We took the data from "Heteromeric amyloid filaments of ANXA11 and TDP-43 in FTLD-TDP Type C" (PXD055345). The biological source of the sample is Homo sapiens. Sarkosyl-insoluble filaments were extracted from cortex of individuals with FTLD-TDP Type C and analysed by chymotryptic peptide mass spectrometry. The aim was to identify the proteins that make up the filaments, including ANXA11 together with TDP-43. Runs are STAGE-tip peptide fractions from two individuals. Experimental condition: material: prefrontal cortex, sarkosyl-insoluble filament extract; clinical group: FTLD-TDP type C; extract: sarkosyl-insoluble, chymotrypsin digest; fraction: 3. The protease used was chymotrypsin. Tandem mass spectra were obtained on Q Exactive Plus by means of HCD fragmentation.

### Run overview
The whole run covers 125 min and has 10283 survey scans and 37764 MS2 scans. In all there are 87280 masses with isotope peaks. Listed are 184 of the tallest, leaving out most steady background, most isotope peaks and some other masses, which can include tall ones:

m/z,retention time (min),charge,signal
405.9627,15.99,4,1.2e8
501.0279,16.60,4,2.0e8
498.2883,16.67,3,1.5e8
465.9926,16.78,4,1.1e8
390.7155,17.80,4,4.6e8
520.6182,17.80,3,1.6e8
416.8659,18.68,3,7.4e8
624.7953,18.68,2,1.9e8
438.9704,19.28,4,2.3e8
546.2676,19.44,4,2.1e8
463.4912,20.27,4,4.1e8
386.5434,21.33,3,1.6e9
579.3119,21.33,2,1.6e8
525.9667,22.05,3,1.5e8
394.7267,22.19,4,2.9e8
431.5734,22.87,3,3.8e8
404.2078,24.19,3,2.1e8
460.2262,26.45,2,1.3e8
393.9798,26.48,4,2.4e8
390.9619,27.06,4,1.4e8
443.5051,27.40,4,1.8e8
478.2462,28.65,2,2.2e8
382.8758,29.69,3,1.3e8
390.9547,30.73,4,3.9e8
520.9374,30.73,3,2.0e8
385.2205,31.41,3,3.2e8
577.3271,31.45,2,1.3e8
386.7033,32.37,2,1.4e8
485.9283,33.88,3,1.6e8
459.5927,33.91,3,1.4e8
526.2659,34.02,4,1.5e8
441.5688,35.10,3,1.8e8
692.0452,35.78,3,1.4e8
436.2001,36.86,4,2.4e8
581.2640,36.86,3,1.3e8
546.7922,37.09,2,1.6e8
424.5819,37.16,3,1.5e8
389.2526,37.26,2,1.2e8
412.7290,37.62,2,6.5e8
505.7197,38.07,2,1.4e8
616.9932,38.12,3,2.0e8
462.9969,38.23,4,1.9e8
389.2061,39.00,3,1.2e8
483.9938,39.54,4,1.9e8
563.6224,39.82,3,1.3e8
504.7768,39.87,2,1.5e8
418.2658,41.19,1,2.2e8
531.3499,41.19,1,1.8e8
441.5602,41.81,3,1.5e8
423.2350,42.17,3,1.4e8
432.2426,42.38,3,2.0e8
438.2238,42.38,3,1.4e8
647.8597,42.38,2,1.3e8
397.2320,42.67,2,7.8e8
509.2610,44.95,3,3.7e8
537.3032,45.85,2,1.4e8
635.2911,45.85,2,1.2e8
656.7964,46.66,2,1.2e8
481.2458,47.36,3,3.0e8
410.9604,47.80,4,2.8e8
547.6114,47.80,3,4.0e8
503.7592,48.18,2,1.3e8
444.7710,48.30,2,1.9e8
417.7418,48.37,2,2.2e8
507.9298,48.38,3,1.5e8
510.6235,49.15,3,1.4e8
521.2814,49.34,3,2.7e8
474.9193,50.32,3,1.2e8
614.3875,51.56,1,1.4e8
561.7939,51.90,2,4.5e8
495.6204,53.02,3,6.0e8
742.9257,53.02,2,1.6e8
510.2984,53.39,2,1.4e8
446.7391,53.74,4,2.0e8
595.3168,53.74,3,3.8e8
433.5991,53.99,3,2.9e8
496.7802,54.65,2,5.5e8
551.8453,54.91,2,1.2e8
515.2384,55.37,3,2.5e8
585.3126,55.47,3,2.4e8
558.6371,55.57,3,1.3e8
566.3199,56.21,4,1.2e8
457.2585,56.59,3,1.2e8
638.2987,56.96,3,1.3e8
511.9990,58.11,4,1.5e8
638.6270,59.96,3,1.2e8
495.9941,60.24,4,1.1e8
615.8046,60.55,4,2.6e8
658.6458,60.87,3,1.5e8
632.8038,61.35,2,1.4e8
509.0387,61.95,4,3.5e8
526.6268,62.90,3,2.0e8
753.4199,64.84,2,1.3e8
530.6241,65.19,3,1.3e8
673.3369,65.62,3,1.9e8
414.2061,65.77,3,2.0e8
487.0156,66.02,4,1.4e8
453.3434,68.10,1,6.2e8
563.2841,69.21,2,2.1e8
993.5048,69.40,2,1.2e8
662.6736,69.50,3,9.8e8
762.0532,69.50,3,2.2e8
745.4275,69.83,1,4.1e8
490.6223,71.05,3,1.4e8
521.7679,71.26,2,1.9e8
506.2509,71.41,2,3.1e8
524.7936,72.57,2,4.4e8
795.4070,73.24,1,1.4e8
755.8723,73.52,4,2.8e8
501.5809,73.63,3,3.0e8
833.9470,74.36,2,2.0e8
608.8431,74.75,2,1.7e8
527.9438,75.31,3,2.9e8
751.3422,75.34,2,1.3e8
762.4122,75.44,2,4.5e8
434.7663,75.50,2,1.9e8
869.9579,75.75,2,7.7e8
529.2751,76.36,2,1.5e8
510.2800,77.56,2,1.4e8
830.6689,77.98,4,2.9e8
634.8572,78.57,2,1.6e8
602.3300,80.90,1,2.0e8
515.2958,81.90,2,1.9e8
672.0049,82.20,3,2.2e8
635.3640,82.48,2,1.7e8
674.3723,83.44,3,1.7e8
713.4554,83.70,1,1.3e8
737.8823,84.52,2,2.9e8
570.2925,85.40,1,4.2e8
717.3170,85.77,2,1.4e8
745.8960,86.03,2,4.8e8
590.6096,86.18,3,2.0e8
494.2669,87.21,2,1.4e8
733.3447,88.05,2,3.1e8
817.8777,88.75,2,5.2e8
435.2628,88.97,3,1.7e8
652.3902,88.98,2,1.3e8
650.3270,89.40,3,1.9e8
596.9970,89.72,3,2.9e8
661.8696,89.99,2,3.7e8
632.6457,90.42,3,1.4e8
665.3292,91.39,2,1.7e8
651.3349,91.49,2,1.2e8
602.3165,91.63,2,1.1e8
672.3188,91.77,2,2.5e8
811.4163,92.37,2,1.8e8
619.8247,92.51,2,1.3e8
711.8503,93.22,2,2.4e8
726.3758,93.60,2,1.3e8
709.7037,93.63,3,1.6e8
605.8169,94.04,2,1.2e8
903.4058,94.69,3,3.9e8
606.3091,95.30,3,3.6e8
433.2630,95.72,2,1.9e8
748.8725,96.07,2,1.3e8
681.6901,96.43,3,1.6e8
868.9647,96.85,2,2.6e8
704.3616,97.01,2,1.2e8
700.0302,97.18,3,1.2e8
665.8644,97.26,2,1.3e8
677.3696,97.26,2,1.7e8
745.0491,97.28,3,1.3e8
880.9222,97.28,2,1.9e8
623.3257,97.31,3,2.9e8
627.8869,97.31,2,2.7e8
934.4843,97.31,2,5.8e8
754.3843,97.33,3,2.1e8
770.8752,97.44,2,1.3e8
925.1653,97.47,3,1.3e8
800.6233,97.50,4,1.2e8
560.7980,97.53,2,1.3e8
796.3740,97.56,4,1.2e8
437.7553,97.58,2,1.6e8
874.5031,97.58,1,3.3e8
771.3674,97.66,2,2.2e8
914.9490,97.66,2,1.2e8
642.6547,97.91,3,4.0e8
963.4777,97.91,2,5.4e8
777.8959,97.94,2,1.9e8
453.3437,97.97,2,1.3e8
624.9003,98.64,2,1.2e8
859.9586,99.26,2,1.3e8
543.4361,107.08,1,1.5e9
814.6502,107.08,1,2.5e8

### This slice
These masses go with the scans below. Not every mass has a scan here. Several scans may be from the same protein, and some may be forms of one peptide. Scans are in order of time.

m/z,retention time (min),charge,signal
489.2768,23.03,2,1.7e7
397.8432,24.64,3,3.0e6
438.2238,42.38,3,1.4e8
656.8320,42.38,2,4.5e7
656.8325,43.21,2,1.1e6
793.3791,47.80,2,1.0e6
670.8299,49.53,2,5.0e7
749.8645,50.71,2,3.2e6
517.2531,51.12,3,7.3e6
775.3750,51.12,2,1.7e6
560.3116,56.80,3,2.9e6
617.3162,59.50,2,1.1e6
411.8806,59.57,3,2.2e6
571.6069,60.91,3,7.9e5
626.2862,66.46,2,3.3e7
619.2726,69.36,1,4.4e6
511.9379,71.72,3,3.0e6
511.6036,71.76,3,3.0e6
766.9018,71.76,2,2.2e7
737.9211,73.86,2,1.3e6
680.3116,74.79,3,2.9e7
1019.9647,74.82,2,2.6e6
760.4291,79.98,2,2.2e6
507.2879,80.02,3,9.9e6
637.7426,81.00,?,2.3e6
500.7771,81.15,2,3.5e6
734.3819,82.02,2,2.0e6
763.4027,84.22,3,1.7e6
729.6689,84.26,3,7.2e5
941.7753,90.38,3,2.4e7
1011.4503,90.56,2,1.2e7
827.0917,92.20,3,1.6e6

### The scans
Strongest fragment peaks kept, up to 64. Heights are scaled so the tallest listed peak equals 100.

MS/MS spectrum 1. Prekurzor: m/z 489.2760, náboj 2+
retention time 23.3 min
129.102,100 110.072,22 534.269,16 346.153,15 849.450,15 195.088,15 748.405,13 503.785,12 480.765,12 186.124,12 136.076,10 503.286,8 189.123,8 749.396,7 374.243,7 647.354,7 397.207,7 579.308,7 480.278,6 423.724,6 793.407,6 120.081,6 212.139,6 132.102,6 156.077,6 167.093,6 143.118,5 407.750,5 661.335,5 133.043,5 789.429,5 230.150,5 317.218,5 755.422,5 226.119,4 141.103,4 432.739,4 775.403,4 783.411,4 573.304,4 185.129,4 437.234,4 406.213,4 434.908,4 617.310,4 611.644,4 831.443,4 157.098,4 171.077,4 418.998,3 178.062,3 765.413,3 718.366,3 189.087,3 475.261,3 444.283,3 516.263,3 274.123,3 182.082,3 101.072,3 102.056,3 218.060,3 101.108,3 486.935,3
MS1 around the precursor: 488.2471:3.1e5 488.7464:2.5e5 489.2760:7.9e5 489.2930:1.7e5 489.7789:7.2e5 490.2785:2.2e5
Shortlist:
  KTTIC[Carbamidomethyl]GKGL (99%)
Source protein: Myelin proteolipid protein (PLP1, P60201)
Identified fragments:
m/z 132.102: y1
m/z 189.123: y2
m/z 317.218: y3
m/z 374.243: y4
m/z 534.269: y5
m/z 647.354: y6
m/z 748.405: y7
m/z 849.450: y8
m/z 230.150: b2
m/z 444.283: b4
m/z 661.335: b6
m/z 789.429: b7
m/z 423.724: b8 2+
m/z 831.443: y8-H2O
m/z 212.139: b2-H2O
m/z 101.108: a1
m/z 480.765: precursor-NH3 2+
m/z 346.153: int(C[Carbamidomethyl]GK)
m/z 133.043: C(cam) immonium

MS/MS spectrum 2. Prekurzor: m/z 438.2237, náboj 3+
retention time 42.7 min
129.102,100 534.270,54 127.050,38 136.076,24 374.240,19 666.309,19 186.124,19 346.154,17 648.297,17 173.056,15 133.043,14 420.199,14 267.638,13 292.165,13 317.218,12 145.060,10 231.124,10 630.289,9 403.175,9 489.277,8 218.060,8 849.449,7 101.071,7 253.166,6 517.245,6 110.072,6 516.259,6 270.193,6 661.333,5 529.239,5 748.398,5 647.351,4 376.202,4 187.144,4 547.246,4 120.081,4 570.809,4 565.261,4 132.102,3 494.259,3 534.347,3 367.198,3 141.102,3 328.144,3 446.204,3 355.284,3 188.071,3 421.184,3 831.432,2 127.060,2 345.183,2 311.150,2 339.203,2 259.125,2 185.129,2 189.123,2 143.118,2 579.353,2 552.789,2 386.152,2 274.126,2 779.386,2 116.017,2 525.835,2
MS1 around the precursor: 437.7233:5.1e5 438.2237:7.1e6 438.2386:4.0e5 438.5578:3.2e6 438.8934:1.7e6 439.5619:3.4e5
Relative to scan 1, the neutral mass is about 335.11 Da heavier. The peaks in common include scan 1's y1, y2, y3, y4, y5, y6, y7 and y8. Moved by the same mass: scan 1's b2 to 565.261 (b5 here), b4 to 779.386 (b7 here).
Shortlist:
  GDYKTTIC[Carbamidomethyl]GKGL (99%)
Source protein: Myelin proteolipid protein (PLP1, P60201)
Identified fragments:
m/z 132.102: y1
m/z 189.123: y2
m/z 317.218: y3
m/z 374.240: y4
m/z 534.270: y5
m/z 267.638: y5 2+
m/z 647.351: y6
m/z 748.398: y7
m/z 849.449: y8
m/z 489.277: y9 2+
m/z 570.809: y10 2+
m/z 173.056: b2
m/z 565.261: b5
m/z 666.309: b6
m/z 779.386: b7
m/z 517.245: y5-NH3
m/z 259.125: y5-NH3 2+
m/z 831.432: y8-H2O
m/z 446.204: b4-H2O
m/z 547.246: b5-H2O
m/z 274.126: b5-H2O 2+
m/z 648.297: b6-H2O
m/z 145.060: a2
m/z 186.124: int(GK)
m/z 218.060: int(C[Carbamidomethyl]G)
m/z 292.165: int(YK)
m/z 346.154: int(C[Carbamidomethyl]GK)
m/z 403.175: int(C[Carbamidomethyl]GKG)
m/z 494.259: int(YKTT)
m/z 133.043: C(cam) immonium
m/z 136.076: Y immonium

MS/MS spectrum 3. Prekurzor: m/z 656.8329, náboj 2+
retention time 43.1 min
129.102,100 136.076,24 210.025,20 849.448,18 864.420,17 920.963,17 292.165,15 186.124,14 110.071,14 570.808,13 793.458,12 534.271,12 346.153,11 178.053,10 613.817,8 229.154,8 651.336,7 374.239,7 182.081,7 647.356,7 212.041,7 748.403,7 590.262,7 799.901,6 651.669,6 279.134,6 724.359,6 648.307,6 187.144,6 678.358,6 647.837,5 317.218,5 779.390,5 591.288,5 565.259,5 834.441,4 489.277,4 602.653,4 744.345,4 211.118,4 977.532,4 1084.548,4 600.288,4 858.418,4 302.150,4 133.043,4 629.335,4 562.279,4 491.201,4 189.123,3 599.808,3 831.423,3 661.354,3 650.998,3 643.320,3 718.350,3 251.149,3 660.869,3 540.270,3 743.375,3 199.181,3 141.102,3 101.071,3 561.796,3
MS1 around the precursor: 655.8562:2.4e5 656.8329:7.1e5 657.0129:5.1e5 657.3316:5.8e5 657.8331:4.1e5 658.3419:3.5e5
The same neutral mass as scan 2, at another charge and at about the same time. The peaks in common include scan 2's y3, y4, y5, y6, y7, y8, y9 2+ and y10 2+.
Shortlist:
  GDYKTTIC[Carbamidomethyl]GKGL (99%)
Source protein: Myelin proteolipid protein (PLP1, P60201)
Identified fragments:
m/z 189.123: y2
m/z 317.218: y3
m/z 374.239: y4
m/z 534.271: y5
m/z 647.356: y6
m/z 748.403: y7
m/z 849.448: y8
m/z 977.532: y9
m/z 489.277: y9 2+
m/z 570.808: y10 2+
m/z 565.259: b5
m/z 779.390: b7
m/z 591.288: b11 2+
m/z 831.423: y8-H2O
m/z 561.796: y10-H2O 2+
m/z 647.837: precursor-H2O 2+
m/z 648.307: precursor-NH3 2+
m/z 346.153: int(C[Carbamidomethyl]GK)
m/z 133.043: C(cam) immonium
m/z 136.076: Y immonium

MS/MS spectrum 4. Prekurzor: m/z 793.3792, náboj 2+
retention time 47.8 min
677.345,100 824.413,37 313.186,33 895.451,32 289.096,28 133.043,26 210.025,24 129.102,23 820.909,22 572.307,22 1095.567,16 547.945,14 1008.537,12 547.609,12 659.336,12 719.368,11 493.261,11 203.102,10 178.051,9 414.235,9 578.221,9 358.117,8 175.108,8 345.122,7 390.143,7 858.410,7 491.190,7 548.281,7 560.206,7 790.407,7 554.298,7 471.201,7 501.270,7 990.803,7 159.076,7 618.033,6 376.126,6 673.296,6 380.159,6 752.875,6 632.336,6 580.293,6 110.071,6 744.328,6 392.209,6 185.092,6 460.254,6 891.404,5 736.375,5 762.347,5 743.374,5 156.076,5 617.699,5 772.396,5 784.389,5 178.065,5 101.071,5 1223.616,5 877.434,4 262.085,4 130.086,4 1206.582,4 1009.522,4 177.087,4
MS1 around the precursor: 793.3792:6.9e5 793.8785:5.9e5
Shortlist:
  TTC[Carbamidomethyl]QSIAFPSKTSAS (99%)
Source protein: Myelin proteolipid protein (PLP1, P60201)
Identified fragments:
m/z 177.087: y2
m/z 493.261: y5
m/z 580.293: y6
m/z 677.345: y7
m/z 824.413: y8
m/z 895.451: y9
m/z 1008.537: y10
m/z 1095.567: y11
m/z 548.281: y11 2+
m/z 1223.616: y12
m/z 203.102: b2
m/z 491.190: b4
m/z 578.221: b5
m/z 762.347: b7
m/z 159.076: y2-H2O
m/z 659.336: y7-H2O
m/z 877.434: y9-H2O
m/z 185.092: b2-H2O
m/z 345.122: b3-H2O
m/z 673.296: b6-H2O
m/z 744.328: b7-H2O
m/z 891.404: b8-H2O
m/z 175.108: a2
m/z 262.085: int(TC[Carbamidomethyl])
m/z 289.096: int(C[Carbamidomethyl]Q)
m/z 313.186: int(PSK)
m/z 358.117: int(C[Carbamidomethyl]QS-H2O)
m/z 376.126: int(C[Carbamidomethyl]QS)
m/z 390.143: int(TC[Carbamidomethyl]Q)
m/z 414.235: int(PSKT)
m/z 460.254: int(FPSK)
m/z 501.270: int(PSKTS)
m/z 572.307: int(PSKTSA)
m/z 101.071: Q immonium
m/z 133.043: C(cam) immonium

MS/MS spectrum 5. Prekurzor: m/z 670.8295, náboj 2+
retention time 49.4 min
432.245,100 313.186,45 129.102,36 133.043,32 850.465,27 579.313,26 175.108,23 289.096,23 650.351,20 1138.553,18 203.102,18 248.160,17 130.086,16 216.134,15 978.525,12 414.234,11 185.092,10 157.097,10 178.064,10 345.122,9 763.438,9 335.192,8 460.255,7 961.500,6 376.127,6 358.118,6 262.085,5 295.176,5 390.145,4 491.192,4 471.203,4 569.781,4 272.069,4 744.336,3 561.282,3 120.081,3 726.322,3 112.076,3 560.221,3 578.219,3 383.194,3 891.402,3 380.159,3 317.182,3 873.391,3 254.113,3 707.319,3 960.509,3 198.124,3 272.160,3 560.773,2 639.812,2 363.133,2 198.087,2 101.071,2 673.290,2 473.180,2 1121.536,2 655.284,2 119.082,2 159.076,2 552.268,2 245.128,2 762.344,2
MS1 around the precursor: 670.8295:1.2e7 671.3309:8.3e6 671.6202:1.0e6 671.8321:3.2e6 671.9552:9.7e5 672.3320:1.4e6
Relative to scan 4, the neutral mass is about 245.10 Da lighter. The peaks in common include scan 4's b2, b4, b5 and b7. Moved by the same mass: scan 4's y5 to 248.160 (y2 here), y6 to 335.192 (y3 here), y7 to 432.245 (y4 here), y8 to 579.313 (y5 here), y9 to 650.351 (y6 here).
Shortlist:
  TTC[Carbamidomethyl]QSIAFPSKT (99%)
Source protein: Myelin proteolipid protein (PLP1, P60201)
Identified fragments:
m/z 248.160: y2
m/z 335.192: y3
m/z 432.245: y4
m/z 579.313: y5
m/z 650.351: y6
m/z 763.438: y7
m/z 850.465: y8
m/z 978.525: y9
m/z 1138.553: y10
m/z 569.781: y10 2+
m/z 203.102: b2
m/z 363.133: b3
m/z 491.192: b4
m/z 578.219: b5
m/z 762.344: b7
m/z 317.182: y3-H2O
m/z 414.234: y4-H2O
m/z 960.509: y9-H2O
m/z 961.500: y9-NH3
m/z 1121.536: y10-NH3
m/z 560.773: y10-H2O 2+
m/z 185.092: b2-H2O
m/z 345.122: b3-H2O
m/z 473.180: b4-H2O
m/z 744.336: b7-H2O
m/z 891.402: b8-H2O
m/z 175.108: a2
m/z 198.124: int(SK-H2O)
m/z 216.134: int(SK)
m/z 245.128: int(FP)
m/z 262.085: int(TC[Carbamidomethyl])
m/z 272.160: int(SIA)
m/z 289.096: int(C[Carbamidomethyl]Q)
m/z 295.176: int(PSK-H2O)
m/z 313.186: int(PSK)
m/z 358.118: int(C[Carbamidomethyl]QS-H2O)
m/z 376.127: int(C[Carbamidomethyl]QS)
m/z 390.145: int(TC[Carbamidomethyl]Q)
m/z 460.255: int(FPSK)
m/z 101.071: Q immonium
m/z 120.081: F immonium
m/z 133.043: C(cam) immonium

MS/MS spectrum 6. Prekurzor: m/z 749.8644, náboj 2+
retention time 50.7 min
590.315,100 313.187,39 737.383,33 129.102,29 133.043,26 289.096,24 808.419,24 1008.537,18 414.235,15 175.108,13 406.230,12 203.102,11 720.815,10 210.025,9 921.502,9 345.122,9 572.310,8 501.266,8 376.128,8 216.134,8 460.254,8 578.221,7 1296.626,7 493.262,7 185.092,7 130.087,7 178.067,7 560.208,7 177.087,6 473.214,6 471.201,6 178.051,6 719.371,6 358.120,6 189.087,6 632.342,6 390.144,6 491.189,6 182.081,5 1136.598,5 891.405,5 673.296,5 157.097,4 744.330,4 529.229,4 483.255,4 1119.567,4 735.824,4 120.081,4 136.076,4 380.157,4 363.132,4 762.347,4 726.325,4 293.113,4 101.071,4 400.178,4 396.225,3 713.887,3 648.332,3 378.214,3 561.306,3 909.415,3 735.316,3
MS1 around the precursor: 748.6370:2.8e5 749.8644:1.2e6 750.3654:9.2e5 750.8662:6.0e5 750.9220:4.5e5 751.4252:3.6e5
Compared with scan 4, this peptide measures about 87.03 Da lighter. The peaks in common include scan 4's b2, b4, b5 and b7. Shifted by that mass: scan 4's y5 to 406.230 (y4 here), y6 to 493.262 (y5 here), y7 to 590.315 (y6 here), y8 to 737.383 (y7 here), y9 to 808.419 (y8 here).
Shortlist:
  TTC[Carbamidomethyl]QSIAFPSKTSA (99%)
Source protein: Myelin proteolipid protein (PLP1, P60201)
Identified fragments:
m/z 177.087: y2
m/z 406.230: y4
m/z 493.262: y5
m/z 590.315: y6
m/z 737.383: y7
m/z 808.419: y8
m/z 921.502: y9
m/z 1008.537: y10
m/z 1136.598: y11
m/z 1296.626: y12
m/z 203.102: b2
m/z 363.132: b3
m/z 491.189: b4
m/z 578.221: b5
m/z 762.347: b7
m/z 909.415: b8
m/z 572.310: y6-H2O
m/z 719.371: y7-H2O
m/z 1119.567: y11-NH3
m/z 185.092: b2-H2O
m/z 345.122: b3-H2O
m/z 560.208: b5-H2O
m/z 673.296: b6-H2O
m/z 744.330: b7-H2O
m/z 891.405: b8-H2O
m/z 175.108: a2
m/z 189.087: int(TS)
m/z 216.134: int(SK)
m/z 289.096: int(C[Carbamidomethyl]Q)
m/z 313.187: int(PSK)
m/z 358.120: int(C[Carbamidomethyl]QS-H2O)
m/z 376.128: int(C[Carbamidomethyl]QS)
m/z 390.144: int(TC[Carbamidomethyl]Q)
m/z 414.235: int(PSKT)
m/z 460.254: int(FPSK)
m/z 501.266: int(PSKTS)
m/z 101.071: Q immonium
m/z 120.081: F immonium
m/z 133.043: C(cam) immonium

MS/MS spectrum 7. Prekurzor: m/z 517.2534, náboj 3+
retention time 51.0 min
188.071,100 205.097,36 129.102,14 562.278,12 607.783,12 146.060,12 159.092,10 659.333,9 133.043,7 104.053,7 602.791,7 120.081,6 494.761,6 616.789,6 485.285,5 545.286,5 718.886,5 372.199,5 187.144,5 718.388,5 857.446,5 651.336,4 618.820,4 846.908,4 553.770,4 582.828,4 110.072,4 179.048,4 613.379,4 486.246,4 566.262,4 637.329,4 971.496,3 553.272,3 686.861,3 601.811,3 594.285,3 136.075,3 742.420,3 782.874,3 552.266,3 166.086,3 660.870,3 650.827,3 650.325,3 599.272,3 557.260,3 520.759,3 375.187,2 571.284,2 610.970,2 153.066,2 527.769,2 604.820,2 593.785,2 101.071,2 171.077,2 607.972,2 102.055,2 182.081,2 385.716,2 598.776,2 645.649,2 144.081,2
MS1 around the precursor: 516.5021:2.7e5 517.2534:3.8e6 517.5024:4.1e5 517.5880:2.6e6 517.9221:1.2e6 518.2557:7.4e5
Shortlist:
  NTRLKEDGGC[Carbamidomethyl]TIW (99%)
Source protein: ATP-dependent RNA helicase DDX1 (DDX1, Q92499)
Identified fragments:
m/z 205.097: y1
m/z 372.199: b3
m/z 485.285: b4
m/z 613.379: b5
m/z 742.420: b6
m/z 857.446: b7
m/z 971.496: b9
m/z 486.246: b9 2+
m/z 566.262: b10 2+
m/z 616.789: b11 2+
m/z 557.260: b10-H2O 2+
m/z 607.783: b11-H2O 2+
m/z 102.055: E immonium
m/z 133.043: C(cam) immonium
m/z 159.092: W immonium

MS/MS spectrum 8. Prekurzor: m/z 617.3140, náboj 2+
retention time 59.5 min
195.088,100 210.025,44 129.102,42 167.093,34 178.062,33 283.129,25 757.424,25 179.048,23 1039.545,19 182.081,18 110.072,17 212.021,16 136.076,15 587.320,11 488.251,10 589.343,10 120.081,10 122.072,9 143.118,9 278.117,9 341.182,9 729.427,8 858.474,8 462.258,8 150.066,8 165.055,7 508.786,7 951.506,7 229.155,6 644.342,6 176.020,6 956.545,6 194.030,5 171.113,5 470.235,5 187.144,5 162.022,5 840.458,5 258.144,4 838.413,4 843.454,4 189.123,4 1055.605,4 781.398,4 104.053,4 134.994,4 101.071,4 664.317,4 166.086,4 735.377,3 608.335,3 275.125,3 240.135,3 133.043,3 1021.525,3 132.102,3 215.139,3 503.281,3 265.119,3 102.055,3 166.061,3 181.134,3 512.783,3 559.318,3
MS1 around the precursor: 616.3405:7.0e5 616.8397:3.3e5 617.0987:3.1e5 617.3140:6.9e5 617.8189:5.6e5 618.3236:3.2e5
Shortlist:
  GHPDKFVGITY (90%)
Source protein: Myelin proteolipid protein (PLP1, P60201)
Identified fragments:
m/z 182.081: y1
m/z 283.129: y2
m/z 1039.545: y9
m/z 195.088: b2
m/z 781.398: b7
m/z 838.413: b8
m/z 951.506: b9
m/z 265.119: y2-H2O
m/z 664.317: b6-H2O
m/z 167.093: a2
m/z 341.182: int(PDK)
m/z 488.251: int(PDKF)
m/z 587.320: int(PDKFV)
m/z 644.342: int(PDKFVG)
m/z 110.072: H immonium
m/z 120.081: F immonium
m/z 136.076: Y immonium

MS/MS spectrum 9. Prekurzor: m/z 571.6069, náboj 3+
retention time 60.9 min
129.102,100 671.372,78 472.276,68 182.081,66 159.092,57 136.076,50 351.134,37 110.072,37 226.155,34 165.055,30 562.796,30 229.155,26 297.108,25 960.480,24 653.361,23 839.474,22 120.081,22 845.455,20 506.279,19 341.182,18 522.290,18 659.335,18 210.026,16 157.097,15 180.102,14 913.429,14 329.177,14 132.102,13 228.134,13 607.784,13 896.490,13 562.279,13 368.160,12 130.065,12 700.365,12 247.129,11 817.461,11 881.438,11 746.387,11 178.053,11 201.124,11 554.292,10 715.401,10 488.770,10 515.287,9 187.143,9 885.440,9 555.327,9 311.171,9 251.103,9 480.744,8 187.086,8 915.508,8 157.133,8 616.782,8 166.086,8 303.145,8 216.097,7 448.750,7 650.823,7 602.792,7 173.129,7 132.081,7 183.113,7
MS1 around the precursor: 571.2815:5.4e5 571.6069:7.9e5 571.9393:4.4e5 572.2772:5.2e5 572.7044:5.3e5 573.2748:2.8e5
Shortlist:
  NTRLKEDGGC[Carbamidomethyl]TIWY (90%)
Source protein: ATP-dependent RNA helicase DDX1 (DDX1, Q92499)
Identified fragments:
m/z 182.081: y1
m/z 368.160: y2
m/z 216.097: b2
m/z 616.782: b11 2+
m/z 607.784: b11-H2O 2+
m/z 136.076: Y immonium
m/z 159.092: W immonium

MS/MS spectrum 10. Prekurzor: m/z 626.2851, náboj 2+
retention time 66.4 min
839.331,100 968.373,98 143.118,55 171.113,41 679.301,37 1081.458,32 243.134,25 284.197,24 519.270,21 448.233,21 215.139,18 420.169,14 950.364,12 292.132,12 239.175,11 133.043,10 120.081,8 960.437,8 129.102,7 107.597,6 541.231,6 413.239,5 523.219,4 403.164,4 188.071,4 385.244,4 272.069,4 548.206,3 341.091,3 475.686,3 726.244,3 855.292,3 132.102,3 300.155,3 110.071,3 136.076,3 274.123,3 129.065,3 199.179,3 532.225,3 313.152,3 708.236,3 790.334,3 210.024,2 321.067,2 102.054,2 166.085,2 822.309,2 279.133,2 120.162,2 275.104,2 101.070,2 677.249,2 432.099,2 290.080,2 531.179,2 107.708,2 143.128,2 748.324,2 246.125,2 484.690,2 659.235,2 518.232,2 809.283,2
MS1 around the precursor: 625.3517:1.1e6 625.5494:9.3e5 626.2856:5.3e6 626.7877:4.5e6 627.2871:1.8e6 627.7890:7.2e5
Shortlist:
  GLLEC[Carbamidomethyl]C[Carbamidomethyl]ARC[Carbamidomethyl]L (99%)
Source protein: Myelin proteolipid protein (PLP1, P60201)
Identified fragments:
m/z 132.102: y1
m/z 292.132: y2
m/z 448.233: y3
m/z 519.270: y4
m/z 679.301: y5
m/z 839.331: y6
m/z 420.169: y6 2+
m/z 968.373: y7
m/z 484.690: y7 2+
m/z 1081.458: y8
m/z 541.231: y8 2+
m/z 171.113: b2
m/z 284.197: b3
m/z 413.239: b4
m/z 960.437: b8
m/z 274.123: y2-H2O
m/z 822.309: y6-NH3
m/z 950.364: y7-H2O
m/z 475.686: y7-H2O 2+
m/z 532.225: y8-H2O 2+
m/z 143.118: a2
m/z 385.244: a4
m/z 215.139: int(LE-CO)
m/z 243.134: int(LE)
m/z 272.069: int(EC[Carbamidomethyl]-H2O)
m/z 290.080: int(EC[Carbamidomethyl])
m/z 321.067: int(C[Carbamidomethyl]C[Carbamidomethyl])
m/z 403.164: int(LEC[Carbamidomethyl])
m/z 548.206: int(C[Carbamidomethyl]C[Carbamidomethyl]AR)
m/z 102.054: E immonium
m/z 133.043: C(cam) immonium

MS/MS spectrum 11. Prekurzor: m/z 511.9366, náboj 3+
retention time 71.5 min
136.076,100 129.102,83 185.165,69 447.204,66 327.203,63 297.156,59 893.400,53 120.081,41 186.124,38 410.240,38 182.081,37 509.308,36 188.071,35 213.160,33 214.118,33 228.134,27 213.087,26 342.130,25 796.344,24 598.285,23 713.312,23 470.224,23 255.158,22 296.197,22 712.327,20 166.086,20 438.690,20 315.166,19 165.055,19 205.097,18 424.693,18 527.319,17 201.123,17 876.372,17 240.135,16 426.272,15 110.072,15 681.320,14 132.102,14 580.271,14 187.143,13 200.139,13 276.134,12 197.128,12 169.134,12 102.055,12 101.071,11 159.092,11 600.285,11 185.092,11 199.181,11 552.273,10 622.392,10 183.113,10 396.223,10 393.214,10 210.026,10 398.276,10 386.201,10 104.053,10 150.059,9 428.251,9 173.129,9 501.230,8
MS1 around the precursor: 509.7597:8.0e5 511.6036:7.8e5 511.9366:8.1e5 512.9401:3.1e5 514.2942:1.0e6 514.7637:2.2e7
Shortlist:
  VINVTLPDEKQNY selected as M+1 (99%)
Source protein: ATP-dependent RNA helicase DDX1 (DDX1, Q92499)
Identified fragments:
m/z 182.081: y1
m/z 552.273: y4
m/z 681.320: y5
m/z 796.344: y6
m/z 893.400: y7
m/z 447.204: y7 2+
m/z 213.160: b2
m/z 327.203: b3
m/z 426.272: b4
m/z 527.319: b5
m/z 876.372: y7-NH3
m/z 438.690: y7-NH3 2+
m/z 509.308: b5-H2O
m/z 622.392: b6-H2O
m/z 185.165: a2
m/z 398.276: a4
m/z 297.156: int(NVT-H2O)
m/z 315.166: int(NVT)
m/z 342.130: int(PDE)
m/z 386.201: int(EKQ)
m/z 428.251: int(INVT)
m/z 470.224: int(PDEK)
m/z 501.230: int(DEKQ)
m/z 598.285: int(PDEKQ)
m/z 712.327: int(PDEKQN)
m/z 101.071: Q immonium
m/z 102.055: E immonium
m/z 136.076: Y immonium

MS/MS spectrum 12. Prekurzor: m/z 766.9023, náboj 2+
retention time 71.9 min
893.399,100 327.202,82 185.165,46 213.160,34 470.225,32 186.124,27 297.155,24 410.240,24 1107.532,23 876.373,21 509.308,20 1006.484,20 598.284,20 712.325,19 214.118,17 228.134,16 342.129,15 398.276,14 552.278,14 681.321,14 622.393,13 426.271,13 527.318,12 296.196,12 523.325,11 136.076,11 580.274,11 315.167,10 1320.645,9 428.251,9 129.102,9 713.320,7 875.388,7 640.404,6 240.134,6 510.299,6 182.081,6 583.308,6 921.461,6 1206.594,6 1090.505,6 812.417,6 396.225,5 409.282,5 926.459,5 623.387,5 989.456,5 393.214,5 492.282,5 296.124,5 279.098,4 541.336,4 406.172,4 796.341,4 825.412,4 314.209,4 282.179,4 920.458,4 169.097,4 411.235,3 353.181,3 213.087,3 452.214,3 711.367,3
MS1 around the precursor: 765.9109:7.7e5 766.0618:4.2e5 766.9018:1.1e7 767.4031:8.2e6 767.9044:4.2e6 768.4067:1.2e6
Shortlist:
  VINVTLPDEKQNY (99%)
Source protein: ATP-dependent RNA helicase DDX1 (DDX1, Q92499)
Identified fragments:
m/z 182.081: y1
m/z 296.124: y2
m/z 552.278: y4
m/z 681.321: y5
m/z 796.341: y6
m/z 893.399: y7
m/z 1006.484: y8
m/z 1107.532: y9
m/z 1206.594: y10
m/z 1320.645: y11
m/z 213.160: b2
m/z 327.202: b3
m/z 426.271: b4
m/z 527.318: b5
m/z 640.404: b6
m/z 279.098: y2-NH3
m/z 406.172: y3-H2O
m/z 875.388: y7-H2O
m/z 876.373: y7-NH3
m/z 989.456: y8-NH3
m/z 1090.505: y9-NH3
m/z 509.308: b5-H2O
m/z 622.393: b6-H2O
m/z 185.165: a2
m/z 398.276: a4
m/z 186.124: int(NV-CO)
m/z 213.087: int(PD)
m/z 214.118: int(NV)
m/z 228.134: int(IN)
m/z 296.196: int(VTL-H2O)
m/z 297.155: int(NVT-H2O)
m/z 314.209: int(VTL)
m/z 315.167: int(NVT)
m/z 342.129: int(PDE)
m/z 428.251: int(INVT)
m/z 470.225: int(PDEK)
m/z 598.284: int(PDEKQ)
m/z 712.325: int(PDEKQN)
m/z 136.076: Y immonium

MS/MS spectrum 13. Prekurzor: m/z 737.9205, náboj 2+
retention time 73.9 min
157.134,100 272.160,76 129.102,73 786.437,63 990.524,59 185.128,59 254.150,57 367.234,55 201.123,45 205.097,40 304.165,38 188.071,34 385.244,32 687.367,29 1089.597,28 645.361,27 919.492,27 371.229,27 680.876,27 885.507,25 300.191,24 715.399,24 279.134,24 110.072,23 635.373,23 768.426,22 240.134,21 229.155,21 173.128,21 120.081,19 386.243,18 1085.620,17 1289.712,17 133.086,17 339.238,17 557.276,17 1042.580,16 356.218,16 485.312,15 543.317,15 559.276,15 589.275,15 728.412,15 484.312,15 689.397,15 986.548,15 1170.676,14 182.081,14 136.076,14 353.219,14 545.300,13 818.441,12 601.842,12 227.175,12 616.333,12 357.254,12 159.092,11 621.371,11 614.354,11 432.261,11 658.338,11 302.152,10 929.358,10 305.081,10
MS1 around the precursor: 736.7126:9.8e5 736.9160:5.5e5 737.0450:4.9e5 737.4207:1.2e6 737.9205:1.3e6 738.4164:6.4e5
Shortlist:
  AISLVATEKEKVW selected as M+1 (99%)
Source protein: ATP-dependent RNA helicase DDX1 (DDX1, Q92499)
Identified fragments:
m/z 205.097: y1
m/z 304.165: y2
m/z 432.261: y3
m/z 689.397: y5
m/z 818.441: y6
m/z 919.492: y7
m/z 990.524: y8
m/z 1089.597: y9
m/z 545.300: y9 2+
m/z 601.842: y10 2+
m/z 1289.712: y11
m/z 645.361: y11 2+
m/z 185.128: b2
m/z 272.160: b3
m/z 385.244: b4
m/z 484.312: b5
m/z 1042.580: b10
m/z 1170.676: b11
m/z 635.373: b12 2+
m/z 254.150: b3-H2O
m/z 367.234: b4-H2O
m/z 157.134: a2
m/z 728.412: precursor-H2O 2+
m/z 173.128: int(IS-CO)
m/z 201.123: int(IS)
m/z 300.191: int(SLV)
m/z 371.229: int(SLVA)
m/z 386.243: int(KEK)
m/z 159.092: W immonium

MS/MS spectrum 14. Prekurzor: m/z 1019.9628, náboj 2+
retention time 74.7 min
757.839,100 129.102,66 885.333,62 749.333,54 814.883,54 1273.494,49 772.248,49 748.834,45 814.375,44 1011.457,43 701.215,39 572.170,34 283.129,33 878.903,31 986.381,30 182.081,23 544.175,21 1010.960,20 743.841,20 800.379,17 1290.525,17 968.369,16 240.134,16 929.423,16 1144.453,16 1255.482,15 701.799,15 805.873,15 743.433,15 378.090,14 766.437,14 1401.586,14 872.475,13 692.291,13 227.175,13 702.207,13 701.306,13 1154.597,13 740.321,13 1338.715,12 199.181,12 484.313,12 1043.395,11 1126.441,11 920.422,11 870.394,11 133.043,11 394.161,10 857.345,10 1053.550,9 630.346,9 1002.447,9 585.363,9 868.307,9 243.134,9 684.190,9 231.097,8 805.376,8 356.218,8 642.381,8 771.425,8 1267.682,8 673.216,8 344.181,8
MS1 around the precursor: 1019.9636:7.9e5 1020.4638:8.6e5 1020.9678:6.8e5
Shortlist:
  C[Carbamidomethyl]GC[Carbamidomethyl]GHEALTGTEKLIETY (99%)
Source protein: Myelin proteolipid protein (PLP1, P60201)
Identified fragments:
m/z 182.081: y1
m/z 283.129: y2
m/z 766.437: y6
m/z 1053.550: y9
m/z 1154.597: y10
m/z 1267.682: y11
m/z 1338.715: y12
m/z 378.090: b3
m/z 572.170: b5
m/z 701.215: b6
m/z 772.248: b7
m/z 885.333: b8
m/z 986.381: b9
m/z 1043.395: b10
m/z 1144.453: b11
m/z 1273.494: b12
m/z 1401.586: b13
m/z 701.306: b13 2+
m/z 757.839: b14 2+
m/z 814.375: b15 2+
m/z 878.903: b16 2+
m/z 929.423: b17 2+
m/z 394.161: y3-H2O
m/z 968.369: b9-H2O
m/z 1126.441: b11-H2O
m/z 1255.482: b12-H2O
m/z 692.291: b13-H2O 2+
m/z 748.834: b14-H2O 2+
m/z 749.333: b14-NH3 2+
m/z 805.376: b15-H2O 2+
m/z 805.873: b15-NH3 2+
m/z 870.394: b16-NH3 2+
m/z 920.422: b17-H2O 2+
m/z 133.043: a1
m/z 544.175: a5
m/z 673.216: a6
m/z 857.345: a8
m/z 1010.960: precursor-H2O 2+
m/z 1011.457: precursor-NH3 2+
m/z 199.181: int(LI-CO)
m/z 227.175: int(LI)
m/z 231.097: int(TE)
m/z 243.134: int(IE)
m/z 344.181: int(IET)
m/z 356.218: int(LIE)
m/z 484.313: int(EKLI)
m/z 814.883: b15 2+ iso1

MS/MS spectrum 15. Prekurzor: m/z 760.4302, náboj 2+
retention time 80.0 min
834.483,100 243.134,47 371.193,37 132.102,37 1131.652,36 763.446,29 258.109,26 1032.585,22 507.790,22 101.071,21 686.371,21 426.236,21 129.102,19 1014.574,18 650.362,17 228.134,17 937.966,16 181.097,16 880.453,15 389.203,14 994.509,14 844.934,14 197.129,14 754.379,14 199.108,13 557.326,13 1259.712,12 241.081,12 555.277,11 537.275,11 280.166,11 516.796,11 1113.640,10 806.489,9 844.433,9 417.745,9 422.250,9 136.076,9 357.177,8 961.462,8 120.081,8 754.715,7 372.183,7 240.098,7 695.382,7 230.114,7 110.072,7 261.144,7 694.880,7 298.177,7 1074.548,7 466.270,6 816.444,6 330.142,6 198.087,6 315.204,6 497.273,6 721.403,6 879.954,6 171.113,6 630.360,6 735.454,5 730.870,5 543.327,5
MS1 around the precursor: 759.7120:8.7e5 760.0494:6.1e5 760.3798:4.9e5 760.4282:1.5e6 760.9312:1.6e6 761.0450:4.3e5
Shortlist:
  KGHVDILAPTVQEL (99%)
Source protein: ATP-dependent RNA helicase DDX1 (DDX1, Q92499)
Identified fragments:
m/z 132.102: y1
m/z 261.144: y2
m/z 389.203: y3
m/z 686.371: y6
m/z 422.250: b4
m/z 537.275: b5
m/z 650.362: b6
m/z 763.446: b7
m/z 834.483: b8
m/z 417.745: b8 2+
m/z 466.270: b9 2+
m/z 1032.585: b10
m/z 516.796: b10 2+
m/z 1131.652: b11
m/z 1259.712: b12
m/z 630.360: b12 2+
m/z 694.880: b13 2+
m/z 243.134: y2-H2O
m/z 371.193: y3-H2O
m/z 1014.574: b10-H2O
m/z 507.790: b10-H2O 2+
m/z 1113.640: b11-H2O
m/z 557.326: b11-H2O 2+
m/z 735.454: a7
m/z 806.489: a8
m/z 171.113: int(PT-CO)
m/z 181.097: int(PT-H2O)
m/z 199.108: int(PT)
m/z 228.134: int(VQ)
m/z 230.114: int(QE-CO)
m/z 240.098: int(QE-H2O)
m/z 258.109: int(QE)
m/z 280.166: int(PTV-H2O)
m/z 298.177: int(PTV)
m/z 357.177: int(VQE)
m/z 426.236: int(PTVQ)
m/z 555.277: int(PTVQE)
m/z 101.071: Q immonium
m/z 110.072: H immonium
m/z 695.382: b13 2+ iso1

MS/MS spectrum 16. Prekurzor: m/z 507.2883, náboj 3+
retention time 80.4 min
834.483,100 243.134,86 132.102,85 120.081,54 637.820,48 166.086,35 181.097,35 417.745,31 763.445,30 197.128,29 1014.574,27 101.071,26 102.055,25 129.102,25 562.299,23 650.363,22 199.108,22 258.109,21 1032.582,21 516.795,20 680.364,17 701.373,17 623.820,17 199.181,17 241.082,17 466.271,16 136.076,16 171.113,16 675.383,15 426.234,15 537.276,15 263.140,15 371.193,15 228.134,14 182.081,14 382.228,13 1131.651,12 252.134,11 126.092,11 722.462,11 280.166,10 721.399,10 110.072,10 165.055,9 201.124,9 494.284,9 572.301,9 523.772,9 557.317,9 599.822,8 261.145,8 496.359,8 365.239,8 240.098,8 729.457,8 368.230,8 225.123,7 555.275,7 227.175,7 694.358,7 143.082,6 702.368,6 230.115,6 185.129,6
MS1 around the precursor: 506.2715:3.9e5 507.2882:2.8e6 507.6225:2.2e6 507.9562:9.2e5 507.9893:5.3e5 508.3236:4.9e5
The same neutral mass as scan 15, in a different charge state and at about the same time. The peaks in common include that scan's b8, b8 2+, b9 2+, b10, b10 2+, b11, y1 and y2.
Shortlist:
  KGHVDILAPTVQEL (99%)
Source protein: ATP-dependent RNA helicase DDX1 (DDX1, Q92499)
Identified fragments:
m/z 132.102: y1
m/z 261.145: y2
m/z 537.276: b5
m/z 650.363: b6
m/z 763.445: b7
m/z 382.228: b7 2+
m/z 834.483: b8
m/z 417.745: b8 2+
m/z 466.271: b9 2+
m/z 1032.582: b10
m/z 516.795: b10 2+
m/z 1131.651: b11
m/z 243.134: y2-H2O
m/z 371.193: y3-H2O
m/z 1014.574: b10-H2O
m/z 171.113: int(PT-CO)
m/z 181.097: int(PT-H2O)
m/z 185.129: int(LA)
m/z 199.108: int(PT)
m/z 199.181: int(IL-CO)
m/z 201.124: int(TV)
m/z 227.175: int(IL)
m/z 228.134: int(VQ)
m/z 230.115: int(QE-CO)
m/z 240.098: int(QE-H2O)
m/z 258.109: int(QE)
m/z 426.234: int(PTVQ)
m/z 555.275: int(PTVQE)
m/z 101.071: Q immonium
m/z 102.055: E immonium
m/z 110.072: H immonium

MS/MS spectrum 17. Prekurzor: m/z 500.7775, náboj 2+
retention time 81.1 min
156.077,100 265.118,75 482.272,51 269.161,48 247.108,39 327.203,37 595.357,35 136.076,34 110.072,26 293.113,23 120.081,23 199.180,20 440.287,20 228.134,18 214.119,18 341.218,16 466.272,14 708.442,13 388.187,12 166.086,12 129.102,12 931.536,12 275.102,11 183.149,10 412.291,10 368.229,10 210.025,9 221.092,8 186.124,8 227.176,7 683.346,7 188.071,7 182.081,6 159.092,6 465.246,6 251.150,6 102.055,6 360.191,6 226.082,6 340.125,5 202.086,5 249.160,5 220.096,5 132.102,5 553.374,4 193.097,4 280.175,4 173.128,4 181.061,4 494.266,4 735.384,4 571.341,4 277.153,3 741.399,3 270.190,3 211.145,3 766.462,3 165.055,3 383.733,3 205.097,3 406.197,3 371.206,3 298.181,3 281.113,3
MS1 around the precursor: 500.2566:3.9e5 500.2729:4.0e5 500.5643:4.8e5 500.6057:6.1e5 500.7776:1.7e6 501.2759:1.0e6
Shortlist:
  EYLINVIH (99%)
Source protein: Myelin proteolipid protein (PLP1, P60201)
Identified fragments:
m/z 156.077: y1
m/z 269.161: y2
m/z 368.229: y3
m/z 482.272: y4
m/z 595.357: y5
m/z 298.181: y5 2+
m/z 708.442: y6
m/z 293.113: b2
m/z 406.197: b3
m/z 251.150: y2-H2O
m/z 465.246: y4-NH3
m/z 275.102: b2-H2O
m/z 388.187: b3-H2O
m/z 102.055: a1
m/z 265.118: a2
m/z 186.124: int(NV-CO)
m/z 199.180: int(LI-CO)
m/z 214.119: int(NV)
m/z 227.176: int(LI)
m/z 228.134: int(IN)
m/z 249.160: int(YL-CO)
m/z 277.153: int(YL)
m/z 327.203: int(INV)
m/z 341.218: int(LIN)
m/z 440.287: int(LINV)
m/z 110.072: H immonium
m/z 136.076: Y immonium

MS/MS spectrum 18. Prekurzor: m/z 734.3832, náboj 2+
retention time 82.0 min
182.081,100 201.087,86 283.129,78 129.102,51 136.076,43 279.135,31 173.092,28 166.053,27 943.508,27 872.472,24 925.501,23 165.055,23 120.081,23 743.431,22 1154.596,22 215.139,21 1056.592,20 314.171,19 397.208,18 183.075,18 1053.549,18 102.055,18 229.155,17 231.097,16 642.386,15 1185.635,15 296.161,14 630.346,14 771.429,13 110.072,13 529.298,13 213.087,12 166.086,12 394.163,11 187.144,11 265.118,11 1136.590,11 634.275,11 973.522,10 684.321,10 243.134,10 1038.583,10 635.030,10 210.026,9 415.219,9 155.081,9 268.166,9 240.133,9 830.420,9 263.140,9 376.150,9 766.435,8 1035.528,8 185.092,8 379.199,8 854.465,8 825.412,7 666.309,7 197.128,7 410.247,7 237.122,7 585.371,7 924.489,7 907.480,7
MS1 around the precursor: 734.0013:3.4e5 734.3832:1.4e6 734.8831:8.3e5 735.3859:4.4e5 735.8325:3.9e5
Against scan 14, the neutral mass is about 571.16 Da lighter. The peaks in common include scan 14's y1, y2, y6, y9 and y10. Moved by the same mass: that scan's b7 to 201.087 (b2 here), b8 to 314.171 (b3 here), b9 to 415.219 (b4 here), b13 to 830.420 (b8 here).
Shortlist:
  EALTGTEKLIETY (99%)
Source protein: Myelin proteolipid protein (PLP1, P60201)
Identified fragments:
m/z 182.081: y1
m/z 283.129: y2
m/z 766.435: y6
m/z 1053.549: y9
m/z 1154.596: y10
m/z 201.087: b2
m/z 314.171: b3
m/z 415.219: b4
m/z 830.420: b8
m/z 943.508: b9
m/z 1056.592: b10
m/z 1185.635: b11
m/z 265.118: y2-H2O
m/z 394.163: y3-H2O
m/z 1035.528: y9-H2O
m/z 1136.590: y10-H2O
m/z 183.075: b2-H2O
m/z 296.161: b3-H2O
m/z 397.208: b4-H2O
m/z 684.321: b7-H2O
m/z 925.501: b9-H2O
m/z 1038.583: b10-H2O
m/z 102.055: a1
m/z 173.092: a2
m/z 187.144: int(LT-CO)
m/z 197.128: int(LT-H2O)
m/z 213.087: int(TE-H2O)
m/z 215.139: int(LT)
m/z 231.097: int(TE)
m/z 243.134: int(IE)
m/z 136.076: Y immonium

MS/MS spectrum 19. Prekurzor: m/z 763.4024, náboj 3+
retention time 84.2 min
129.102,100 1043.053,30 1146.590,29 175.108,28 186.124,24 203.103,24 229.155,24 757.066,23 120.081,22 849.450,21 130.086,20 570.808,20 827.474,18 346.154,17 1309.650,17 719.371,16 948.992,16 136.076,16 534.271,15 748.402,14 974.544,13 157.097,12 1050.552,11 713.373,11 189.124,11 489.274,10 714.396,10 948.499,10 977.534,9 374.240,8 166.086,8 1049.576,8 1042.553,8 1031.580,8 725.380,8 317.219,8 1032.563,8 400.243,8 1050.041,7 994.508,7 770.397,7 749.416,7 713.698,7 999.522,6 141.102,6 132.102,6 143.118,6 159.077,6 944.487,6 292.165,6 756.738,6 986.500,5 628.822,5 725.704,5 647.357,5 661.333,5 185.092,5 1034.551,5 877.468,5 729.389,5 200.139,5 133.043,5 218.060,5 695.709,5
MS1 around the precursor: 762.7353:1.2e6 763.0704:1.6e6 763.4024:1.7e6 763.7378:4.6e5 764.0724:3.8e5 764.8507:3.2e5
Shortlist:
  TTGAVRQIFGDYKTTIC[Carbamidomethyl]GKGL selected as M+2 (99%)
Source protein: Myelin proteolipid protein (PLP1, P60201)
Identified fragments:
m/z 132.102: y1
m/z 189.124: y2
m/z 317.219: y3
m/z 374.240: y4
m/z 534.271: y5
m/z 647.357: y6
m/z 748.402: y7
m/z 849.450: y8
m/z 489.274: y9 2+
m/z 570.808: y10 2+
m/z 1042.553: y19 2+
m/z 203.103: b2
m/z 714.396: b7
m/z 827.474: b8
m/z 974.544: b9
m/z 1146.590: b11
m/z 1309.650: b12
m/z 719.371: b13 2+
m/z 185.092: b2-H2O
m/z 175.108: a2
m/z 756.738: precursor-H2O 3+
m/z 757.066: precursor-NH3 3+
m/z 159.077: int(TG)
m/z 186.124: int(GK)
m/z 218.060: int(C[Carbamidomethyl]G)
m/z 292.165: int(YK)
m/z 346.154: int(C[Carbamidomethyl]GK)
m/z 120.081: F immonium
m/z 133.043: C(cam) immonium
m/z 136.076: Y immonium
m/z 1043.053: y19 2+ iso1

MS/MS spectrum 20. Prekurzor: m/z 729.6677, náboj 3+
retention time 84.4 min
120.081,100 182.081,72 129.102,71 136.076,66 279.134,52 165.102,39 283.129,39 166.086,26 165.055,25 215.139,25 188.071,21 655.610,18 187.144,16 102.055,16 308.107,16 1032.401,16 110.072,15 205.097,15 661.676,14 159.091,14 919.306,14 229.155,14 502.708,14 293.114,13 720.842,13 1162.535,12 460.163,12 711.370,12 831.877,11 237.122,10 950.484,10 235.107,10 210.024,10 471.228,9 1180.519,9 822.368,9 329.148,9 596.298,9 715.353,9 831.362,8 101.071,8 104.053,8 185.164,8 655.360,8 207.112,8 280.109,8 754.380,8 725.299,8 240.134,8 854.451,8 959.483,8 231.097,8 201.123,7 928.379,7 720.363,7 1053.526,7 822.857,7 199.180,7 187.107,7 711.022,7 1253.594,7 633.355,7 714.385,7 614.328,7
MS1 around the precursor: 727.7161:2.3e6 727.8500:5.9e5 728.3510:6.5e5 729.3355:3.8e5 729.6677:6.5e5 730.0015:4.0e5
Shortlist:
  FC[Carbamidomethyl]GC[Carbamidomethyl]GHEALTGTEKLIETY selected as M+1 (90%)
Source protein: Myelin proteolipid protein (PLP1, P60201)
Identified fragments:
m/z 182.081: y1
m/z 283.129: y2
m/z 308.107: b2
m/z 919.306: b8
m/z 460.163: b8 2+
m/z 1032.401: b9
m/z 831.362: b15 2+
m/z 822.368: b15-H2O 2+
m/z 822.857: b15-NH3 2+
m/z 280.109: a2
m/z 102.055: E immonium
m/z 110.072: H immonium
m/z 120.081: F immonium
m/z 136.076: Y immonium

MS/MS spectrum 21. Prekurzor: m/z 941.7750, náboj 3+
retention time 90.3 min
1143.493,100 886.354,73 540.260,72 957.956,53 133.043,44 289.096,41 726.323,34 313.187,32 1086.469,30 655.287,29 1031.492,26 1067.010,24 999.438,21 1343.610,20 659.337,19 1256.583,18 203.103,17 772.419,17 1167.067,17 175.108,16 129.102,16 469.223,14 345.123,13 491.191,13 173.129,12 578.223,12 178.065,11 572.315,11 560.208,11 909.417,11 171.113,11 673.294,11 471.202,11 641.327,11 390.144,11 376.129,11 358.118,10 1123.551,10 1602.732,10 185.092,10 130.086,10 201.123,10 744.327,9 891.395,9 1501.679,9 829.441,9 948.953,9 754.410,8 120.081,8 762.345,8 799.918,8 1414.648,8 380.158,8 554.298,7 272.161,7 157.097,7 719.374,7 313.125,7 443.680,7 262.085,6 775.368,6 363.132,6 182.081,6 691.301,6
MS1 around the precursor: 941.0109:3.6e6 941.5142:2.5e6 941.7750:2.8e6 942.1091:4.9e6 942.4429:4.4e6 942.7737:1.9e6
Against scan 4, the neutral mass is about 1237.56 Da heavier. The peaks in common include that scan's b2, b4, b5 and b7. Moved by the same mass, divided by the ion's charge: scan 4's y2 to 1414.648 (y13 here), y11 2+ to 1167.067 (y22 2+ here).
Shortlist:
  TTC[Carbamidomethyl]QSIAFPSKTSASIGSLC[Carbamidomethyl]ADARMY (99%)
Source protein: Myelin proteolipid protein (PLP1, P60201)
Identified fragments:
m/z 182.081: y1
m/z 313.125: y2
m/z 469.223: y3
m/z 540.260: y4
m/z 655.287: y5
m/z 726.323: y6
m/z 886.354: y7
m/z 443.680: y7 2+
m/z 999.438: y8
m/z 1086.469: y9
m/z 1143.493: y10
m/z 1256.583: y11
m/z 1343.610: y12
m/z 1414.648: y13
m/z 1501.679: y14
m/z 1602.732: y15
m/z 957.956: y18 2+
m/z 1031.492: y19 2+
m/z 1067.010: y20 2+
m/z 1123.551: y21 2+
m/z 1167.067: y22 2+
m/z 203.103: b2
m/z 363.132: b3
m/z 491.191: b4
m/z 578.223: b5
m/z 762.345: b7
m/z 909.417: b8
m/z 948.953: y18-H2O 2+
m/z 185.092: b2-H2O
m/z 345.123: b3-H2O
m/z 560.208: b5-H2O
m/z 673.294: b6-H2O
m/z 891.395: b8-H2O
m/z 775.368: b15-H2O 2+
m/z 175.108: a2
m/z 171.113: int(IG)
m/z 173.129: int(SI-CO)
m/z 201.123: int(SI)
m/z 262.085: int(TC[Carbamidomethyl])
m/z 272.161: int(SIA)
m/z 289.096: int(C[Carbamidomethyl]Q)
m/z 313.187: int(PSK)
m/z 358.118: int(C[Carbamidomethyl]QS-H2O)
m/z 376.129: int(C[Carbamidomethyl]QS)
m/z 390.144: int(TC[Carbamidomethyl]Q)
m/z 120.081: F immonium
m/z 133.043: C(cam) immonium

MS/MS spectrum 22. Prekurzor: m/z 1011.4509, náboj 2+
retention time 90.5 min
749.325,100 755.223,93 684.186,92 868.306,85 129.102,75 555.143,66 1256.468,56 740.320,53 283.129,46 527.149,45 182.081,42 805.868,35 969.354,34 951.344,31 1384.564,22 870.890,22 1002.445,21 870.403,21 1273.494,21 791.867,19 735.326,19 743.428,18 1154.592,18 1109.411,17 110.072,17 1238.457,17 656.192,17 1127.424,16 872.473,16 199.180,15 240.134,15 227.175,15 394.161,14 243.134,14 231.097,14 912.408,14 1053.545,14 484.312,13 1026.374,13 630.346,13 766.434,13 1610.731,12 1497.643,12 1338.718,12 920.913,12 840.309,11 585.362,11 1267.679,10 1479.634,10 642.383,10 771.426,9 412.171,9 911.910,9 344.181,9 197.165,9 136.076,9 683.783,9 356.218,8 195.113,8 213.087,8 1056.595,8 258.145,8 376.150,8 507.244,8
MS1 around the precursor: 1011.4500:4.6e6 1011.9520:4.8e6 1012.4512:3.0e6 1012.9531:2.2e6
Against scan 14, the neutral mass is about 17.02 Da lighter. The peaks in common include scan 14's y1, y2, y6, y9, y10, y11 and y12. Shifted by that mass: that scan's b5 to 555.143, b6 to 684.186, b7 to 755.223, b8 to 868.306, b9 to 969.354.
Shortlist:
  C[Pyro-carbamidomethyl]GC[Carbamidomethyl]GHEALTGTEKLIETY (70%)
Source protein: Myelin proteolipid protein (PLP1, P60201), if the peptide is right
Identified fragments:
m/z 182.081: y1
m/z 283.129: y2
m/z 412.171: y3
m/z 766.434: y6
m/z 1053.545: y9
m/z 1154.592: y10
m/z 1267.679: y11
m/z 1338.718: y12
m/z 555.143: b5
m/z 684.186: b6
m/z 755.223: b7
m/z 868.306: b8
m/z 969.354: b9
m/z 1026.374: b10
m/z 1127.424: b11
m/z 1256.468: b12
m/z 1384.564: b13
m/z 1497.643: b14
m/z 749.325: b14 2+
m/z 1610.731: b15
m/z 805.868: b15 2+
m/z 920.913: b17 2+
m/z 394.161: y3-H2O
m/z 507.244: y4-H2O
m/z 951.344: b9-H2O
m/z 1109.411: b11-H2O
m/z 1238.457: b12-H2O
m/z 683.783: b13-H2O 2+
m/z 1479.634: b14-H2O
m/z 740.320: b14-H2O 2+
m/z 911.910: b17-H2O 2+
m/z 912.408: b17-NH3 2+
m/z 527.149: a5
m/z 656.192: a6
m/z 840.309: a8
m/z 1002.445: precursor-H2O 2+
m/z 199.180: int(LI-CO)
m/z 213.087: int(TE-H2O)
m/z 227.175: int(LI)
m/z 231.097: int(TE)
m/z 240.134: int(EK-H2O)
m/z 243.134: int(IE)
m/z 258.145: int(EK)
m/z 344.181: int(IET)
m/z 356.218: int(LIE)
m/z 484.312: int(EKLI)
m/z 110.072: H immonium
m/z 136.076: Y immonium

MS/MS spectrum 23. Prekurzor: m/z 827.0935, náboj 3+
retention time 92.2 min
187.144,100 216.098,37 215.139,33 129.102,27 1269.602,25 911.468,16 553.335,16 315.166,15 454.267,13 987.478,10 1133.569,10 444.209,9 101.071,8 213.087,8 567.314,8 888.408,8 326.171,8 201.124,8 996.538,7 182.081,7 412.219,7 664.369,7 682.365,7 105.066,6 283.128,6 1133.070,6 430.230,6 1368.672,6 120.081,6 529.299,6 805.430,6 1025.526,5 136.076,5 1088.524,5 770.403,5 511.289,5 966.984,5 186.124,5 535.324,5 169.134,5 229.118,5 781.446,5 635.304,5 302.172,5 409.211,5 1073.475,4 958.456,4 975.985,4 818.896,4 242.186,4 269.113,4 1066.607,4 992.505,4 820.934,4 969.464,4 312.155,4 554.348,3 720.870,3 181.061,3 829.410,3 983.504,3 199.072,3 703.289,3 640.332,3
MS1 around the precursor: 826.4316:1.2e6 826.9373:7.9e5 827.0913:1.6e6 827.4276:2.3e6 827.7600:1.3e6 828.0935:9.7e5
Shortlist:
  TISQVEPDIKVPVDEFDGKVTY (99%)
Source protein: ATP-dependent RNA helicase DDX1 (DDX1, Q92499)
Identified fragments:
m/z 182.081: y1
m/z 283.128: y2
m/z 567.314: y5
m/z 829.410: y7
m/z 958.456: y8
m/z 1073.475: y9
m/z 1269.602: y11
m/z 635.304: y11 2+
m/z 1368.672: y12
m/z 805.430: y14 2+
m/z 911.468: y16 2+
m/z 975.985: y17 2+
m/z 1025.526: y18 2+
m/z 1133.070: y20 2+
m/z 215.139: b2
m/z 302.172: b3
m/z 430.230: b4
m/z 529.299: b5
m/z 983.504: b9
m/z 966.984: y17-H2O 2+
m/z 412.219: b4-H2O
m/z 511.289: b5-H2O
m/z 640.332: b6-H2O
m/z 187.144: a2
m/z 186.124: int(GK)
m/z 201.124: int(IS)
m/z 213.087: int(PD)
m/z 216.098: int(SQ)
m/z 229.118: int(VE)
m/z 242.186: int(IK)
m/z 312.155: int(PVD)
m/z 315.166: int(SQV)
m/z 326.171: int(VEP)
m/z 444.209: int(SQVE)
m/z 454.267: int(PDIK)
m/z 553.335: int(PDIKV)
m/z 101.071: Q immonium
m/z 120.081: F immonium
m/z 136.076: Y immonium
m/z 1133.569: y20 2+ iso1

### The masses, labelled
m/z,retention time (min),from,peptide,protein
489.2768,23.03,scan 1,KTTIC[Carbamidomethyl]GKGL,PLP1
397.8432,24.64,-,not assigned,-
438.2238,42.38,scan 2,GDYKTTIC[Carbamidomethyl]GKGL,PLP1
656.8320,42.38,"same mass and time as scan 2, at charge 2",GDYKTTIC[Carbamidomethyl]GKGL,PLP1
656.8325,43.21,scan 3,GDYKTTIC[Carbamidomethyl]GKGL,PLP1
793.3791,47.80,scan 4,TTC[Carbamidomethyl]QSIAFPSKTSAS,PLP1
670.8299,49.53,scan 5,TTC[Carbamidomethyl]QSIAFPSKT,PLP1
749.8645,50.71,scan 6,TTC[Carbamidomethyl]QSIAFPSKTSA,PLP1
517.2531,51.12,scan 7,NTRLKEDGGC[Carbamidomethyl]TIW,DDX1
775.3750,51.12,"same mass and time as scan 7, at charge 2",NTRLKEDGGC[Carbamidomethyl]TIW,DDX1
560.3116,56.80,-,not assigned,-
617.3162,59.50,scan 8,GHPDKFVGITY,PLP1
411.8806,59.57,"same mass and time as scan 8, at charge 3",GHPDKFVGITY,PLP1
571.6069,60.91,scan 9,NTRLKEDGGC[Carbamidomethyl]TIWY,DDX1
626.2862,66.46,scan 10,GLLEC[Carbamidomethyl]C[Carbamidomethyl]ARC[Carbamidomethyl]L,PLP1
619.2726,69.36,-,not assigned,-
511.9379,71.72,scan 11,VINVTLPDEKQNY selected as M+1,DDX1
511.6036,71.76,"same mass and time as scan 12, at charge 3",VINVTLPDEKQNY,DDX1
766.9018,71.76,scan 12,VINVTLPDEKQNY,DDX1
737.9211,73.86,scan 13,AISLVATEKEKVW selected as M+1,DDX1
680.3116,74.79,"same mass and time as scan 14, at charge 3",C[Carbamidomethyl]GC[Carbamidomethyl]GHEALTGTEKLIETY,PLP1
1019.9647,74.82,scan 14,C[Carbamidomethyl]GC[Carbamidomethyl]GHEALTGTEKLIETY,PLP1
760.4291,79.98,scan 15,KGHVDILAPTVQEL,DDX1
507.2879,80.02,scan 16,KGHVDILAPTVQEL,DDX1
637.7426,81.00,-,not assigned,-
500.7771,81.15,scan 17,EYLINVIH,PLP1
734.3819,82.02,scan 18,EALTGTEKLIETY,PLP1
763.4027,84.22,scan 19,TTGAVRQIFGDYKTTIC[Carbamidomethyl]GKGL selected as M+2,PLP1
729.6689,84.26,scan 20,FC[Carbamidomethyl]GC[Carbamidomethyl]GHEALTGTEKLIETY selected as M+1,PLP1
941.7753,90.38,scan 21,TTC[Carbamidomethyl]QSIAFPSKTSASIGSLC[Carbamidomethyl]ADARMY,PLP1
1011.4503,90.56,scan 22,C[Pyro-carbamidomethyl]GC[Carbamidomethyl]GHEALTGTEKLIETY (uncertain),"PLP1, if the peptide is right"
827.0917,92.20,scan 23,TISQVEPDIKVPVDEFDGKVTY,DDX1

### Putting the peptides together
- Scans 1, 2, 3, 4, 5, 6, 8, 10, 14, 17, 18, 19, 20 and 21: 13 peptides of Myelin proteolipid protein (PLP1, P60201). These scans cover residues 2-11, 32-50, 59-66, 93-113, 147-157 and 182-207 of its 277 residues. Scan 22 may belong here too.
- Scans 7, 9, 11, 12, 13, 15, 16 and 23: 6 peptides of ATP-dependent RNA helicase DDX1 (DDX1, Q92499). These scans cover residues 587-599, 615-627, 640-653, 669-690 and 702-715 of its 740 residues.